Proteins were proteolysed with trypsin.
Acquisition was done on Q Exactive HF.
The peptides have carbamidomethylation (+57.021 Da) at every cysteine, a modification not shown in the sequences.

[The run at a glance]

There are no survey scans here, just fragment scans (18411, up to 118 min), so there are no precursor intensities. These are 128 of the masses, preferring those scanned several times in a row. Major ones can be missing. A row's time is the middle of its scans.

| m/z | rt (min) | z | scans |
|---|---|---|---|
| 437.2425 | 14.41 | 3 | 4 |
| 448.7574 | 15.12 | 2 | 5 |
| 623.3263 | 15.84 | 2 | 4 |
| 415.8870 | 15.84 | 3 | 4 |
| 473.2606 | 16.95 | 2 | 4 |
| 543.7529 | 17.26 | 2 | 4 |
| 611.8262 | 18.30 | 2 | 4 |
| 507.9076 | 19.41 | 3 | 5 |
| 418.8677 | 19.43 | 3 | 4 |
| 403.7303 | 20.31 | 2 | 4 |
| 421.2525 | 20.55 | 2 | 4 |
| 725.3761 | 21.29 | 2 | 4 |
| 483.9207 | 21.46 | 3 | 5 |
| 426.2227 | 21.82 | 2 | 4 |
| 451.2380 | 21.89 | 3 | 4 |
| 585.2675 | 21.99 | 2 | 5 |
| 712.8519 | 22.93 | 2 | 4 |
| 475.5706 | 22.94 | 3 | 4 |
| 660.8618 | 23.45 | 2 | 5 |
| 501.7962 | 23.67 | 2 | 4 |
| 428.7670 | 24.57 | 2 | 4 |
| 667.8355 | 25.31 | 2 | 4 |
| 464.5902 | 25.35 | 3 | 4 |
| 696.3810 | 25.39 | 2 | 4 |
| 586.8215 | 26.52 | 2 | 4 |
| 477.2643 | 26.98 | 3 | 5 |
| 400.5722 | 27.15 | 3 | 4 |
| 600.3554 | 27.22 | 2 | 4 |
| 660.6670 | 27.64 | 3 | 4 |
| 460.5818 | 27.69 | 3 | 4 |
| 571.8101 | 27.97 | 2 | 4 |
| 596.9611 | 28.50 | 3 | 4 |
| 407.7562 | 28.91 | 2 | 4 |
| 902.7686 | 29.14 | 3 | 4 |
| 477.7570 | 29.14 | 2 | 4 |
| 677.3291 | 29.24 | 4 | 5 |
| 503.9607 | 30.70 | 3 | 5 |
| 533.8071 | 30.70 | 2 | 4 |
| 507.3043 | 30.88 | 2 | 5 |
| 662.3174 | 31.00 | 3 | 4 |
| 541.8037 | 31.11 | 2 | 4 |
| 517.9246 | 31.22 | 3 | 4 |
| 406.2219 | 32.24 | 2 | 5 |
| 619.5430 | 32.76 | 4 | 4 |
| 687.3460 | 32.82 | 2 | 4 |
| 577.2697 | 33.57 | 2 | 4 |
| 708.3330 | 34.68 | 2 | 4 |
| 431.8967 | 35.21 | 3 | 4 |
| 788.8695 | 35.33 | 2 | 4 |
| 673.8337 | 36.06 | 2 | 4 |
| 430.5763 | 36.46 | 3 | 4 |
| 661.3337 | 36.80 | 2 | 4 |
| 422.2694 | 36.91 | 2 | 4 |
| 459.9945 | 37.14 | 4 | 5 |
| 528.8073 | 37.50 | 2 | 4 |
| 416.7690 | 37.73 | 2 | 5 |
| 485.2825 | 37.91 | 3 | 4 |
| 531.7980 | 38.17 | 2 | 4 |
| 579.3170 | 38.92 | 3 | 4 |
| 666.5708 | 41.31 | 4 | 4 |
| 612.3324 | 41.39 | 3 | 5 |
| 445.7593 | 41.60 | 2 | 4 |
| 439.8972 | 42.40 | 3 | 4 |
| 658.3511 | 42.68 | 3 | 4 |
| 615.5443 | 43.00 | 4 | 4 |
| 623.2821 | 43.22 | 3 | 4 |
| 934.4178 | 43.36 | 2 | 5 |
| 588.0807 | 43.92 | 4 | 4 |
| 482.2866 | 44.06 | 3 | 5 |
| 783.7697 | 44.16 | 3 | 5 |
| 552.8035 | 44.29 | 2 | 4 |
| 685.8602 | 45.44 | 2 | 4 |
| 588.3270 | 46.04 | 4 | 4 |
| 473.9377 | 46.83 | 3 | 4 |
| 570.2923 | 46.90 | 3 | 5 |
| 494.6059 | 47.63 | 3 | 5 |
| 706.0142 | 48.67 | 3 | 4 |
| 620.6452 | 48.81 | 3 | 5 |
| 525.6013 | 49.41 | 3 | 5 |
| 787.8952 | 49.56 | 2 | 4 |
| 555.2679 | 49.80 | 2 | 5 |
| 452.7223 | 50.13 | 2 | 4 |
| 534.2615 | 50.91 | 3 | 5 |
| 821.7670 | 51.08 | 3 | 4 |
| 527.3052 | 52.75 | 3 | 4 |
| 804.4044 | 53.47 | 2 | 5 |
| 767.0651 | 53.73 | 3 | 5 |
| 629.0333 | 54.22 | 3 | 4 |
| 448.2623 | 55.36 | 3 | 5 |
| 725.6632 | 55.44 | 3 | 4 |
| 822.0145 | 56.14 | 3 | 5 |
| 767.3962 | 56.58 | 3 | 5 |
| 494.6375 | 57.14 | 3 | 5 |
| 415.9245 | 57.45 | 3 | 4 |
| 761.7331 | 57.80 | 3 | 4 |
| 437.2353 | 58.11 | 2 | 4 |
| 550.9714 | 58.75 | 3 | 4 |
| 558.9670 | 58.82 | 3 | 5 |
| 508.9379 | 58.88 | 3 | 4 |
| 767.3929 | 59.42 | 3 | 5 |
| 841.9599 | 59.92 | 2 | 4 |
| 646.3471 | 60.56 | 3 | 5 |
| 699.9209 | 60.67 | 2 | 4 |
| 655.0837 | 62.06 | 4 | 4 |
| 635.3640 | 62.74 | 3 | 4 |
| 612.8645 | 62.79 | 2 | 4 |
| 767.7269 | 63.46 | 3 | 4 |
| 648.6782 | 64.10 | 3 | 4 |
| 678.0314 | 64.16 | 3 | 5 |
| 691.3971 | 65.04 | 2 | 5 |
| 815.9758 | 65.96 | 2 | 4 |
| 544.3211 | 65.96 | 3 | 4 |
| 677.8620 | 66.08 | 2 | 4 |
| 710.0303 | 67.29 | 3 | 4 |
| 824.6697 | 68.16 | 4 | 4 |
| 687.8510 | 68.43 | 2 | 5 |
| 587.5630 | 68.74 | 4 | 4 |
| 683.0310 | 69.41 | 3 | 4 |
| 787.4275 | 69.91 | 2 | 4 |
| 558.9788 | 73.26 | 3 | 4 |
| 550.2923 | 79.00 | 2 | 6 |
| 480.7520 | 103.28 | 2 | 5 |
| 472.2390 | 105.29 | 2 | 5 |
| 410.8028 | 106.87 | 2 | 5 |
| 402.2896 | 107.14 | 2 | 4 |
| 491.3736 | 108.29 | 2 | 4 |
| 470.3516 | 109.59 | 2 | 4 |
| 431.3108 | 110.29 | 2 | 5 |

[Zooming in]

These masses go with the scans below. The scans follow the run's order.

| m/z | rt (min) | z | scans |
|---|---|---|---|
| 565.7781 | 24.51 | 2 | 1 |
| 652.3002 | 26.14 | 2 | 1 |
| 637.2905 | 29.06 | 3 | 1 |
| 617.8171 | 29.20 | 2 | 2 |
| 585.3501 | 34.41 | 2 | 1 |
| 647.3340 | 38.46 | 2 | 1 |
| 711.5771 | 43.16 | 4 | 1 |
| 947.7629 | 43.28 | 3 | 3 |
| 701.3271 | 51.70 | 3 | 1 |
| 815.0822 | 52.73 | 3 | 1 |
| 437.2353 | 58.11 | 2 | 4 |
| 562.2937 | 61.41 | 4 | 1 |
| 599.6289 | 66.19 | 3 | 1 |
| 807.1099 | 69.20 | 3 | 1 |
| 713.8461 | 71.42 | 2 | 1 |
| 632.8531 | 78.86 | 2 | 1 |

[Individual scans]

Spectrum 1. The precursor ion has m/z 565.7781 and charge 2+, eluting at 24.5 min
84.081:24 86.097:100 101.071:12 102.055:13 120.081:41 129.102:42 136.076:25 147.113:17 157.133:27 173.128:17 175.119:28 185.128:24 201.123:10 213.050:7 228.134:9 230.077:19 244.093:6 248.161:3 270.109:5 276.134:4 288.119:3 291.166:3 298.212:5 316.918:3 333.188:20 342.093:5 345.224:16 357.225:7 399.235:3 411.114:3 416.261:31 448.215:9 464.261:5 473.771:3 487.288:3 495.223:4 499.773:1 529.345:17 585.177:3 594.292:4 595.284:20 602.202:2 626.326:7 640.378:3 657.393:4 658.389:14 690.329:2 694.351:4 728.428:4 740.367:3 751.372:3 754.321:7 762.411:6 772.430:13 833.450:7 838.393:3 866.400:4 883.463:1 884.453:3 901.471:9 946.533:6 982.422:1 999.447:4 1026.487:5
Peak labels:
86.097	immonium L/I
102.055	immonium E
175.119	y_1+
213.050	b_2-NH3+
230.077	b_2+
342.093	b_3-NH3+
345.224	y_3+
399.235	y_4-NH3+
416.261	y_4+
529.345	y_5+
585.177	b_5-NH3+
602.202	b_5+
640.378	y_6-H2O+
658.389	y_6+
772.430	y_7+
883.463	y_8-H2O+
884.453	y_8-NH3+
901.471	y_8+
Shortlist:
  DNENEIAGIR 99%

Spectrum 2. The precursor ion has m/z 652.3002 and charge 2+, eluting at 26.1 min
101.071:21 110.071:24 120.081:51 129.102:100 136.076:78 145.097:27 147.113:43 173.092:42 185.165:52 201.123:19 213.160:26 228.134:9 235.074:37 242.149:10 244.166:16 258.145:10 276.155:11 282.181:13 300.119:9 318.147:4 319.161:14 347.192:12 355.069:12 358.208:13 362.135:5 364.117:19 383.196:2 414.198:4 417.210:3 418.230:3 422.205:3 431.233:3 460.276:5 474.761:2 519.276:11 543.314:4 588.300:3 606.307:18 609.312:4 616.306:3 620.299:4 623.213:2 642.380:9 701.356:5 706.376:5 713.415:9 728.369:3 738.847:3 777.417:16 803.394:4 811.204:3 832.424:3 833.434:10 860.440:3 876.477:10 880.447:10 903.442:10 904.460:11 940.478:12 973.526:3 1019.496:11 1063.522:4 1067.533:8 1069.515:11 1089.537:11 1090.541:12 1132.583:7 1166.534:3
Peak labels:
129.102	y_1-H2O+
136.076	immonium Y
147.113	y_1+
235.074	b_2+
258.145	y_2-H2O+
276.155	y_2+
300.119	b_3-CH4SO+
318.147	internal-AVM(ox)
347.192	y_3+
364.117	b_3+
431.233	internal-AVM(ox)L
460.276	y_4+
543.314	y_5-CH4SO+
620.299	prec-CH4SO++
642.380	y_6-CH4SO+
706.376	y_6+
713.415	y_7-CH4SO+
777.417	y_7+
876.477	y_8-CH4SO+
940.478	y_8+
1069.515	y_9+
Shortlist:
  M(ox)SEYAVM(ox)LAEK 99%

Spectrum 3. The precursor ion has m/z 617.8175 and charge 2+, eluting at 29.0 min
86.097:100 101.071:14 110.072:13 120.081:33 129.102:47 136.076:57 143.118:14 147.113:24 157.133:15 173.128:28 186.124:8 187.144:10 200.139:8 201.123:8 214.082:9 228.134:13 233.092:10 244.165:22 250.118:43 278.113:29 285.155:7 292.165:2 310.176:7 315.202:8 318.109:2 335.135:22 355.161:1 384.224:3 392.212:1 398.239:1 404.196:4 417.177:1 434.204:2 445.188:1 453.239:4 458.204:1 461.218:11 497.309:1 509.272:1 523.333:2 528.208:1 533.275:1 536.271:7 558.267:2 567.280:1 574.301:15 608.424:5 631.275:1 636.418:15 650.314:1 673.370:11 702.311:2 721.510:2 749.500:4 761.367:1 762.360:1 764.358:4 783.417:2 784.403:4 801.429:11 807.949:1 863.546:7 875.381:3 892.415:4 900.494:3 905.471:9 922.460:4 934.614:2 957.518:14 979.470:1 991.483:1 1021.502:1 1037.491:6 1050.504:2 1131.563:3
Peak labels:
86.097	immonium L/I
101.071	immonium Q
129.102	y_1-H2O+
136.076	immonium Y
147.113	y_1+
200.139	internal-VQ-CO
228.134	internal-VQ
244.165	y_2+
250.118	a_2+
278.113	b_2+
285.155	internal-GVQ
318.109	b_3-NH3+
335.135	b_3+
384.224	internal-GVQV
398.239	internal-QVIG
404.196	y_3+
417.177	b_4-NH3+
434.204	b_4+
461.218	y_4+
574.301	y_5+
673.370	y_6+
784.403	y_7-NH3+
801.429	y_7+
900.494	y_8+
957.518	y_9+
Shortlist:
  NYGVQVIGCPK 99%

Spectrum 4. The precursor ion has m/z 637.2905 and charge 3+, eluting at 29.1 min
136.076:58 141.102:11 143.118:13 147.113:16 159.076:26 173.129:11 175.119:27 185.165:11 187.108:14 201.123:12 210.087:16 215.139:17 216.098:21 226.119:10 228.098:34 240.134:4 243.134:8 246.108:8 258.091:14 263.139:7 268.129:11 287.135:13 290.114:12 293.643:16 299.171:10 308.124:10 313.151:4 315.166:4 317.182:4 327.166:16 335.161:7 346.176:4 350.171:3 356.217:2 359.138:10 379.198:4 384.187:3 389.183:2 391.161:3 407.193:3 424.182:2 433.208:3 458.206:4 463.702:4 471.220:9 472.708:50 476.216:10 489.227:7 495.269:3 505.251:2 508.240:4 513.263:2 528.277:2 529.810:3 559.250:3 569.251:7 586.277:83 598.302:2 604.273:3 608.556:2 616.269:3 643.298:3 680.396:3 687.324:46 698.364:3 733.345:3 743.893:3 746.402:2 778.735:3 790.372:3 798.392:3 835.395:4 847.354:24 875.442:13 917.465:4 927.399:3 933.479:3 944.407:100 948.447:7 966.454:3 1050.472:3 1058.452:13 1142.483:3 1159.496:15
Peak labels:
136.076	immonium Y
159.076	b_2+
173.129	internal-VT-CO
175.119	y_1+
187.108	internal-SV
201.123	internal-VT
216.098	internal-TN
228.098	b_3-H2O+
246.108	b_3+
258.091	internal-PC
263.139	internal-YV
290.114	internal-GSY-H2O
293.643	y_5++
308.124	internal-GSY
313.151	internal-TNP
315.166	internal-VTN
327.166	b_4-H2O+
335.161	y_6-H2O++
350.171	internal-SYV
359.138	internal-PCT
384.187	b_5-H2O+
407.193	internal-VGSY
424.182	y_7++
463.702	y_8-H2O++
471.220	b_6-H2O+
472.708	y_8++
489.227	b_6+
569.251	y_5-NH3+
586.277	y_5+
687.324	y_6+
733.345	b_8-H2O+
847.354	y_7+
944.407	y_8+
948.447	b_10-H2O+
966.454	b_10+
1058.452	y_9+
1142.483	y_10-NH3+
1159.496	y_10+
Shortlist:
  ASSVGSYVTNPCTPCGPR 99%

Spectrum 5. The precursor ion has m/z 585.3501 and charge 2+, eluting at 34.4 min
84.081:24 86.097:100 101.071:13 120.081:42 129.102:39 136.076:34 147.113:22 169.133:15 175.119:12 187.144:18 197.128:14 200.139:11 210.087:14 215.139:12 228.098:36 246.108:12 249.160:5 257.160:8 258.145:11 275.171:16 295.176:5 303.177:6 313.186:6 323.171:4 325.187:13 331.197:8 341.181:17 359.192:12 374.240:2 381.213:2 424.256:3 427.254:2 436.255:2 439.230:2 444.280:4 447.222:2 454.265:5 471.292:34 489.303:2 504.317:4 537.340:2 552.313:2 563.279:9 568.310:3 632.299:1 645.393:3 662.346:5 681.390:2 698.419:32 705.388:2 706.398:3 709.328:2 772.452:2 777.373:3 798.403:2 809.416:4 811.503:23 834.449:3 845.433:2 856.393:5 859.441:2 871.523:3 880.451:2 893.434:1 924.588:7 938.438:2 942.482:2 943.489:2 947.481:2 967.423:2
Peak labels: none
Shortlist: unidentified

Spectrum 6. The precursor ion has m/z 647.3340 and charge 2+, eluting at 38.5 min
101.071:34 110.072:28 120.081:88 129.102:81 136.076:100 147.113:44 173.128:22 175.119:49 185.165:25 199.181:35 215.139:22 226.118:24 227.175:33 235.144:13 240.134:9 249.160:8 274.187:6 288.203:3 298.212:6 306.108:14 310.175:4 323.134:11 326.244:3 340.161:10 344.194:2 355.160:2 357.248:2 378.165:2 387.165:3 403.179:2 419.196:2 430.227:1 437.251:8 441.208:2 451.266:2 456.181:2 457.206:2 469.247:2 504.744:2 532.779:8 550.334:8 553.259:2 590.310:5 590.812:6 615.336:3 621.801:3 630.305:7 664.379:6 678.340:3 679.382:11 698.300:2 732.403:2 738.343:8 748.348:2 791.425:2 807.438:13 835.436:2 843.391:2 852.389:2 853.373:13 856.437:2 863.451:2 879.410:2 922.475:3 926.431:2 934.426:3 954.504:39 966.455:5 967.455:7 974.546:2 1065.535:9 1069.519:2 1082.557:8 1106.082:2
Peak labels:
101.071	immonium Q
120.081	immonium F
136.076	immonium Y
175.119	y_1+
226.118	internal-PQ
274.187	y_2+
323.134	b_3-NH3+
340.161	b_3+
437.251	y_3+
469.247	y_7-NH3++
532.779	y_8-H2O++
550.334	y_4+
590.310	y_9++
590.812	y_9++ isotope
679.382	y_5+
807.438	y_6+
954.504	y_7+
1065.535	y_8-NH3+
1082.557	y_8+
Shortlist:
  NPQFQELYVR 99%

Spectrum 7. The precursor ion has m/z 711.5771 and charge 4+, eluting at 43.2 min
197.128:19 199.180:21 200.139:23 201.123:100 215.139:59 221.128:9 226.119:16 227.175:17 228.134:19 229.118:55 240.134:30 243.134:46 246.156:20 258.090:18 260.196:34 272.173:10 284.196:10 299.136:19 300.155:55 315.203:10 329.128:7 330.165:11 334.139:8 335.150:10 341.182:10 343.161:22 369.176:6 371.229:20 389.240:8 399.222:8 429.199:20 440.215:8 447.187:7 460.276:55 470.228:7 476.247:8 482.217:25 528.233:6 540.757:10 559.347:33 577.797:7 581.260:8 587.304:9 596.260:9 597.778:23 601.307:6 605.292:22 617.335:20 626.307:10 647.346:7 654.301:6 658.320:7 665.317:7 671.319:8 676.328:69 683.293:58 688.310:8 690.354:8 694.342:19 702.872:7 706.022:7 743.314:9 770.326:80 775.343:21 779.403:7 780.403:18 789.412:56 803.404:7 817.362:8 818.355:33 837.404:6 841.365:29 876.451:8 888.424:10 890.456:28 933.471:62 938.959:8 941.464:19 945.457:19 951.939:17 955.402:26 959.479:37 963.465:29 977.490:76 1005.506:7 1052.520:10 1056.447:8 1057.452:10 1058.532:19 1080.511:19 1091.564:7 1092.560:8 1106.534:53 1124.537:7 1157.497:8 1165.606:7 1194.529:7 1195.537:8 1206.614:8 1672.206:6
Peak labels:
284.196	b_3+
335.150	y_2+
371.229	a_4+
399.222	b_4+
482.217	y_3+
596.260	y_4+
683.293	y_5+
743.314	y_13++
770.326	y_6+
817.362	b_8+
841.365	y_7+
945.457	b_9+
955.402	y_8+
1056.447	y_9+
1057.452	y_9+ isotope
1058.532	b_10+
1157.497	y_10+
Shortlist:
  GLLDSEDSKLPSNPCATTNASSNFCR with an M+2 precursor 95%

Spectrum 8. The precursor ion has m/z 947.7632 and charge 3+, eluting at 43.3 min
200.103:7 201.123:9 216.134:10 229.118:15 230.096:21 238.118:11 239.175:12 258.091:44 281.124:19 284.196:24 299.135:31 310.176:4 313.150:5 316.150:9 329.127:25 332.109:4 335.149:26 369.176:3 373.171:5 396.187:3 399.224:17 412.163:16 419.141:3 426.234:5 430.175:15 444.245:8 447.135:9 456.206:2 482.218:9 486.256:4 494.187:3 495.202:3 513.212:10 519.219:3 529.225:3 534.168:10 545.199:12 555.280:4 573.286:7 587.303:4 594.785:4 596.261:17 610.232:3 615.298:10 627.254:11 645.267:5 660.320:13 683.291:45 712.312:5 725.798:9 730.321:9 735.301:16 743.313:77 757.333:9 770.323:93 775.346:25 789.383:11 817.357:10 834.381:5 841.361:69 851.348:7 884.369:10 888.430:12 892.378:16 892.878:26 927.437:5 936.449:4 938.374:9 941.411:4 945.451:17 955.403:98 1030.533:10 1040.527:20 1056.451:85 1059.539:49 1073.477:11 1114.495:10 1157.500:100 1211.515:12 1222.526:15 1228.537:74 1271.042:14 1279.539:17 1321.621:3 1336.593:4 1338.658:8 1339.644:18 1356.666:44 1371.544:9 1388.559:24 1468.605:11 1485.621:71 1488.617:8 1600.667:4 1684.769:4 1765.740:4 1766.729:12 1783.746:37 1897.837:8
Peak labels:
201.123	internal-LD-CO
216.134	internal-SK
229.118	internal-LD
230.096	internal-PC-CO
258.091	internal-PC
281.124	internal-PSN-H2O
284.196	b_3+
299.135	internal-PSN
316.150	internal-LDS
329.127	internal-PCA
332.109	internal-DSE
335.149	y_2+
396.187	internal-PSNP
399.224	b_4+
419.141	internal-SEDS
430.175	internal-PCAT
444.245	internal-DSKL
447.135	internal-DSED
482.218	y_3+
486.256	b_5+
587.303	a_6+
596.261	y_4+
615.298	b_6+
627.254	internal-PSNPCA
645.267	internal-PCATTN
683.291	y_5+
712.312	b_7-H2O+
730.321	b_7+
743.313	y_13++
770.323	y_6+
817.357	b_8+
834.381	b_16-NH3++
841.361	y_7+
892.378	y_16++
892.878	y_16++ isotope
927.437	b_9-H2O+
938.374	y_8-NH3+
945.451	b_9+
955.403	y_8+
1040.527	b_10-H2O+
1056.451	y_9+
1157.500	y_10+
1211.515	y_11-NH3+
1228.537	y_11+
1271.042	y_23-NH3++
1279.539	y_23++
1338.658	b_13-H2O+
1339.644	b_13-NH3+
1356.666	b_13+
1371.544	y_12-NH3+
1388.559	y_12+
1468.605	y_13-NH3+
1485.621	y_13+
1684.769	b_16+
1765.740	y_16-H2O+
1766.729	y_16-NH3+
1783.746	y_16+
Shortlist:
  GLLDSEDSKLPSNPCATTNASSNFCR 99%

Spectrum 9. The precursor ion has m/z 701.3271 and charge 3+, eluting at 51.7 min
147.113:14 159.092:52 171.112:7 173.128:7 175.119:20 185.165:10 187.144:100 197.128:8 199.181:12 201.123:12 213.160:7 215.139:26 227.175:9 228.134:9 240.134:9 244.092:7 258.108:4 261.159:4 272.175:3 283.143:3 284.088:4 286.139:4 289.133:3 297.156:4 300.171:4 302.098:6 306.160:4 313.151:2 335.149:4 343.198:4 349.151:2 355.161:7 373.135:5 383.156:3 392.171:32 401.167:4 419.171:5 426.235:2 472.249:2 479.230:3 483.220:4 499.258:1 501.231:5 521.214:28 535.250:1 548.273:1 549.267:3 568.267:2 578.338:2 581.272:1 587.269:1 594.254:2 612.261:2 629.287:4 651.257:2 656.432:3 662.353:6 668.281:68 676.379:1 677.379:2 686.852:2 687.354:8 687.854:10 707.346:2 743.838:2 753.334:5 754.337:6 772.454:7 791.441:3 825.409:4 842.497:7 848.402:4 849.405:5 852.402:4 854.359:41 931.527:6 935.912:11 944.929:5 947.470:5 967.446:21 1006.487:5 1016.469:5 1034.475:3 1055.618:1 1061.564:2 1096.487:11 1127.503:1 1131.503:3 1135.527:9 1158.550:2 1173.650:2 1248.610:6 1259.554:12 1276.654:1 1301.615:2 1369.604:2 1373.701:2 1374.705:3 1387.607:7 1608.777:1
Peak labels:
159.092	immonium W
175.119	y_1+
187.144	a_2+
197.128	b_2-H2O+
215.139	b_2+
244.092	internal-QD
272.175	internal-LW-CO
300.171	internal-LW
335.149	y_2+
343.198	b_3+
373.135	internal-QDE
392.171	y_3+
419.171	y_6-NH3++
501.231	internal-QDEK
521.214	y_4+
549.267	internal-EKQY
568.267	b_9++
587.269	b_5+
651.257	y_5-NH3+
668.281	y_5+
825.409	b_7-H2O+
854.359	y_6+
935.912	y_14-NH3++
967.446	y_7+
1006.487	b_8+
1096.487	y_8+
1135.527	b_9+
1248.610	b_10+
1259.554	y_9+
1369.604	y_10-H2O+
1387.607	y_10+
Shortlist:
  TIQDEKQYELWFEGCR 99%

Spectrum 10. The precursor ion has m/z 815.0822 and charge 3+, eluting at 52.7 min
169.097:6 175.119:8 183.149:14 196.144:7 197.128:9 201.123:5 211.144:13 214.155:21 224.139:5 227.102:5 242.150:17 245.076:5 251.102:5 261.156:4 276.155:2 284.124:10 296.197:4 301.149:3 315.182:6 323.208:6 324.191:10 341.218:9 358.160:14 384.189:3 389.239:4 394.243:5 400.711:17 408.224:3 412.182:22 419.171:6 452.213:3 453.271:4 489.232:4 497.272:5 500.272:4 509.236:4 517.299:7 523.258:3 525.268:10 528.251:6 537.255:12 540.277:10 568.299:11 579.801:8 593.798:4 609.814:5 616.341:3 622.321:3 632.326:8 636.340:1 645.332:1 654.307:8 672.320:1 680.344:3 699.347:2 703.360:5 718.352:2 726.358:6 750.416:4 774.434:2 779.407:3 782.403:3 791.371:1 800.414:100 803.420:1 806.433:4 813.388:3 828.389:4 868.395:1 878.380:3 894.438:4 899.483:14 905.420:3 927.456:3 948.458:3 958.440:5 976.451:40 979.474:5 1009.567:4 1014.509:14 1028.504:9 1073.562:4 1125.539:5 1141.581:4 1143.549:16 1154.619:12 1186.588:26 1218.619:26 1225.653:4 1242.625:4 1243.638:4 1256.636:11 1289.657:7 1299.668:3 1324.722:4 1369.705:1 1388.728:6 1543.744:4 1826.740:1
Peak labels:
169.097	internal-AP
183.149	internal-PI-CO
197.128	internal-VP
211.144	internal-PI
214.155	internal-QL-CO
227.102	internal-PE
242.150	internal-QL
245.076	internal-ED
251.102	b_2+
276.155	y_2+
284.124	internal-PEG
315.182	internal-WK
358.160	internal-IED
389.239	y_3+
400.711	y_7++
412.182	internal-PADQ
419.171	b_3-H2O+
453.271	internal-PIIE
500.272	y_4-NH3+
509.236	internal-PEGGAP
517.299	y_4+
525.268	internal-PADQL
528.251	b_10-H2O++
537.255	b_10++
568.299	internal-PIIED
593.798	b_11++
632.326	y_5+
654.307	internal-PADQLE
703.360	y_6+
782.403	y_7-H2O+
791.371	b_6+
800.414	y_7+
813.388	b_15-NH3++
899.483	y_8+
905.420	b_8+
948.458	a_9+
958.440	b_9-H2O+
976.451	b_9+
1014.509	y_9+
1125.539	y_10-H2O+
1143.549	y_10+
1186.588	b_11+
1256.636	y_11+
1299.668	b_12+
1543.744	b_14+
Shortlist:
  YSWKPEGGAPIIEDVPADQLEK with an M+1 precursor 99%

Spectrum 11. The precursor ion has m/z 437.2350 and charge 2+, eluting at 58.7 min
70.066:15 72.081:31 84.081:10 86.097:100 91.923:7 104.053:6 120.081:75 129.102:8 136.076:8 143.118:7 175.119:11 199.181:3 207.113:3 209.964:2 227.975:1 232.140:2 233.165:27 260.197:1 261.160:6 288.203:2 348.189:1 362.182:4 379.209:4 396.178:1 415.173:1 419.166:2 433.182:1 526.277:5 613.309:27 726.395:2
Peak labels:
86.097	immonium L/I
120.081	immonium F
175.119	y_1+
232.140	y_2+
233.165	a_2+
261.160	b_2+
348.189	b_3+
362.182	y_3-NH3+
379.209	y_3+
526.277	y_4+
613.309	y_5+
726.395	y_6+
Shortlist:
  FLSFFGR 99%

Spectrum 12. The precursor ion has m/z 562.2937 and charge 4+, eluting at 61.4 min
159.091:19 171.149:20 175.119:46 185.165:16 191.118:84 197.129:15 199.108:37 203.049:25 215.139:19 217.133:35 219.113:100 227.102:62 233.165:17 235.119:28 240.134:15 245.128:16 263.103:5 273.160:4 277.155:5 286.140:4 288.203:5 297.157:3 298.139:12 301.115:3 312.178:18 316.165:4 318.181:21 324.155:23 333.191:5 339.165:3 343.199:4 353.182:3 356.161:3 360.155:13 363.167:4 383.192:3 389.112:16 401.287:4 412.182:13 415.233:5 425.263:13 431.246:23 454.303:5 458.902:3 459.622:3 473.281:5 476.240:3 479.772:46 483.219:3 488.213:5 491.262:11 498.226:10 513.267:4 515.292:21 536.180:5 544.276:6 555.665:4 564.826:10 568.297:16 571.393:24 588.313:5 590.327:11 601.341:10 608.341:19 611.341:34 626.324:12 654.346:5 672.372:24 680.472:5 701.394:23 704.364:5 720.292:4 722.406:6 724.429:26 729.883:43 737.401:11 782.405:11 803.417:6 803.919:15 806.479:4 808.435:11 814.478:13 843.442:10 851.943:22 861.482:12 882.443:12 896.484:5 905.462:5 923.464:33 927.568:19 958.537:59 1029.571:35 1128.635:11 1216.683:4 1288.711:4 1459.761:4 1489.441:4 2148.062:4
Peak labels:
159.091	immonium W
175.119	y_1+
191.118	a_2+
197.129	internal-VP
199.108	internal-PE-CO
217.133	internal-PF-CO
219.113	b_2+
227.102	internal-PE
235.119	internal-PH
245.128	internal-PF
263.103	internal-FD
312.178	y_2+
318.181	b_3+
324.155	internal-PEP
360.155	internal-PFD
415.233	b_4+
425.263	y_3+
431.246	y_6++
479.772	y_7++
488.213	internal-PFDGA
515.292	y_8++
544.276	b_5+
564.826	y_9++
568.297	y_15+++
608.341	y_10++
611.341	y_4+
672.372	y_12++
724.429	y_5+
729.883	y_13++
803.417	y_14++
851.943	y_15++
861.482	y_6+
958.537	y_7+
1029.571	y_8+
1128.635	y_9+
Shortlist:
  AFVPEPFDGASVAPHLWLHR 99%

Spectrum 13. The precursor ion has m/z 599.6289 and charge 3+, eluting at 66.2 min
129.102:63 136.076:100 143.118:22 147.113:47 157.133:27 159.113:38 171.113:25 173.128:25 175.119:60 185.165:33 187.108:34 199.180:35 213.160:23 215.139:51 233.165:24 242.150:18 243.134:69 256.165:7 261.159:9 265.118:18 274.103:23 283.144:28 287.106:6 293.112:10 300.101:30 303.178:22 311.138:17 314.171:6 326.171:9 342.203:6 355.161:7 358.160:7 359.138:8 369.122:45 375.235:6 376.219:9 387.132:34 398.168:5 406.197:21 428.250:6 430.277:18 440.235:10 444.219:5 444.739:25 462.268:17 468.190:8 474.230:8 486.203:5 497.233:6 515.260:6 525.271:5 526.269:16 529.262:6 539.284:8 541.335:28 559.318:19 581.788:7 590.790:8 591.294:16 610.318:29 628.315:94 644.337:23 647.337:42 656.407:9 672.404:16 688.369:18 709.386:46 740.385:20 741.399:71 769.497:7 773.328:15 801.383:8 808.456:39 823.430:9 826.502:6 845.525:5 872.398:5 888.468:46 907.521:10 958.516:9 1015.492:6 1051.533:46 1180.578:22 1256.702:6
Peak labels:
136.076	immonium Y
175.119	y_1+
300.101	b_3-H2O+
303.178	y_3+
342.203	internal-VLE
387.132	b_4-H2O+
406.197	internal-LEY
440.235	y_4+
444.739	y_8++
486.203	b_5-H2O+
526.269	y_9++
581.788	y_10-H2O++
590.790	y_10++
628.315	y_6+
647.337	y_11++
740.385	y_13++
741.399	y_7+
888.468	y_8+
1051.533	y_9+
1180.578	y_10+
Shortlist:
  EGMSVLEYFISTHGAR 99%

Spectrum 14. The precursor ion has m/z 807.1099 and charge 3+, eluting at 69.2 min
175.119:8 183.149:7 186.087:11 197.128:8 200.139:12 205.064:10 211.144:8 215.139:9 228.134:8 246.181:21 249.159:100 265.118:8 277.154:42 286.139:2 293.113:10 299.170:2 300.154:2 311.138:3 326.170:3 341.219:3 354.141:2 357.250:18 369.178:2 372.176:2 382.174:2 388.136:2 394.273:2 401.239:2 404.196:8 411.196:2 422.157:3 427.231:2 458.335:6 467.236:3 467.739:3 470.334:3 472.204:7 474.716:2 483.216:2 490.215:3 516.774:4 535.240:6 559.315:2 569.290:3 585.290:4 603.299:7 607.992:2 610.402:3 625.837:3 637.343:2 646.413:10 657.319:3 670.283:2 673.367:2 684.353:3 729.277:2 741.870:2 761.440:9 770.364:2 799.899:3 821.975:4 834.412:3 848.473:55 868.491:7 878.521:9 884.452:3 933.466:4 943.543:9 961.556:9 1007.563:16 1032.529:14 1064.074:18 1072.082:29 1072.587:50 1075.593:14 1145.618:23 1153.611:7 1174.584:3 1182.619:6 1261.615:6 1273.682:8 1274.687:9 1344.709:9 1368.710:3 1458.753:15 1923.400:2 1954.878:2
Peak labels:
186.087	internal-AN
200.139	internal-NI-CO
228.134	internal-NI
246.181	y_2+
249.159	a_2+
265.118	internal-YE-CO
277.154	b_2+
293.113	internal-YE
299.170	internal-ANI
341.219	internal-VLQ
372.176	internal-EEI
388.136	internal-EEE
401.239	internal-TSVI
422.157	internal-YEE
427.231	internal-LQAN
458.335	y_4+
467.236	b_7++
467.739	b_7++ isotope
516.774	b_8++
535.240	b_4+
637.343	b_10++
646.413	y_6+
761.440	y_7+
821.975	y_15++
848.473	y_8+
878.521	y_16++
933.466	b_7+
943.543	y_9-H2O+
961.556	y_9+
1007.563	y_18++
1032.529	b_8+
1072.082	y_19++
1072.587	y_19++ isotope
1075.593	y_10+
1145.618	b_9+
1153.611	y_20++
1273.682	b_10+
1274.687	y_12+
1344.709	b_11+
1458.753	b_12+
Shortlist:
  LYEEEIRVLQANISDTSVIVK 99%

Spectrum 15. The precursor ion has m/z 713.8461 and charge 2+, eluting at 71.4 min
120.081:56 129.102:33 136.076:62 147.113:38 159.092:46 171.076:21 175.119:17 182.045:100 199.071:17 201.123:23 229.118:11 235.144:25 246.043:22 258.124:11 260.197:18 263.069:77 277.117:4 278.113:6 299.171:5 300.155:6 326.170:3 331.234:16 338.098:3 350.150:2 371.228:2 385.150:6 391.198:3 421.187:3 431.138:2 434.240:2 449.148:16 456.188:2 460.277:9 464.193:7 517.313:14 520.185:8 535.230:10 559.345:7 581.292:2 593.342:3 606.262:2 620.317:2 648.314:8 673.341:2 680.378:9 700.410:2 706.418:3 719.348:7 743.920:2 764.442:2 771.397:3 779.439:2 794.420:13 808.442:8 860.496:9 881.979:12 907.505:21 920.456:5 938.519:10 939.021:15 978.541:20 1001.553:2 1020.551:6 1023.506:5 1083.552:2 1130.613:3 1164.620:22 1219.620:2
Peak labels:
129.102	y_1-H2O+
136.076	immonium Y
147.113	y_1+
159.092	immonium W
199.071	b_2-CH4SO+
258.124	internal-WA
260.197	y_2+
263.069	b_2+
278.113	internal-NY
299.171	internal-AIN
331.234	y_3+
350.150	internal-YW
385.150	b_3-CH4SO+
391.198	internal-INY
421.187	internal-YWA
431.138	b_3-H2O+
449.148	b_3+
456.188	b_4-CH4SO+
464.193	internal-NYW
517.313	y_4+
520.185	b_4+
535.230	internal-NYWA
680.378	y_5+
794.420	y_6+
907.505	y_7+
978.541	y_8+
1164.620	y_9+
Shortlist:
  DM(ox)WAINYWAIK 99%

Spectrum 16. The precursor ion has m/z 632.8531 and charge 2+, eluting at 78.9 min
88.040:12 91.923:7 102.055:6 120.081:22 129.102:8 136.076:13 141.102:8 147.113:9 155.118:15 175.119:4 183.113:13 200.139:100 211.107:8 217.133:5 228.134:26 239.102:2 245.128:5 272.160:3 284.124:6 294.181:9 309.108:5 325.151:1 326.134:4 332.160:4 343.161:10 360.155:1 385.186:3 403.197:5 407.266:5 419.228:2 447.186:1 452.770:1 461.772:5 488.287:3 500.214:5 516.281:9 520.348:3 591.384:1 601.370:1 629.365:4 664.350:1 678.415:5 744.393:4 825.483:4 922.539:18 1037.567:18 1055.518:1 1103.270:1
Peak labels:
88.040	immonium D
120.081	immonium F
129.102	y_1-H2O+
147.113	y_1+
200.139	a_2+
211.107	b_2-NH3+
217.133	internal-PF-CO
228.134	b_2+
245.128	internal-PF
272.160	internal-SAL
294.181	y_2+
325.151	b_3-H2O+
326.134	b_3-NH3+
332.160	internal-PFS
343.161	b_3+
360.155	internal-DPF
403.197	internal-PFSA
407.266	y_3+
419.228	internal-FSAL
447.186	internal-DPFS
452.770	y_8-H2O++
461.772	y_8++
516.281	internal-PFSAL
520.348	y_4+
591.384	y_5+
629.365	internal-PFSALI
678.415	y_6+
825.483	y_7+
922.539	y_8+
1037.567	y_9+
Shortlist:
  NIDPFSALIFK 99%

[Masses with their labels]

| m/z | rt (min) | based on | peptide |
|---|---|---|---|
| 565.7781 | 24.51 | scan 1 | DNENEIAGIR |
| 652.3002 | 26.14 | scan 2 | M(ox)SEYAVM(ox)LAEK |
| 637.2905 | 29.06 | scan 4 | ASSVGSYVTNPCTPCGPR |
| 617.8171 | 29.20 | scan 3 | NYGVQVIGCPK |
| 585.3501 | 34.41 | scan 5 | unlabelled |
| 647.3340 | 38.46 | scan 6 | NPQFQELYVR |
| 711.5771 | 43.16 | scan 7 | GLLDSEDSKLPSNPCATTNASSNFCR with an M+2 precursor |
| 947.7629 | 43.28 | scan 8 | GLLDSEDSKLPSNPCATTNASSNFCR |
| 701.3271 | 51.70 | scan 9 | TIQDEKQYELWFEGCR |
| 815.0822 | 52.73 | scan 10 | YSWKPEGGAPIIEDVPADQLEK with an M+1 precursor |
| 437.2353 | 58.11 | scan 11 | FLSFFGR |
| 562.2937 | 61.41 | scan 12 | AFVPEPFDGASVAPHLWLHR |
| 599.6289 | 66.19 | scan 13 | EGMSVLEYFISTHGAR |
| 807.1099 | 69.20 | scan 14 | LYEEEIRVLQANISDTSVIVK |
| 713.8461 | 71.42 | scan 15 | DM(ox)WAINYWAIK |
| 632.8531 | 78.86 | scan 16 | NIDPFSALIFK |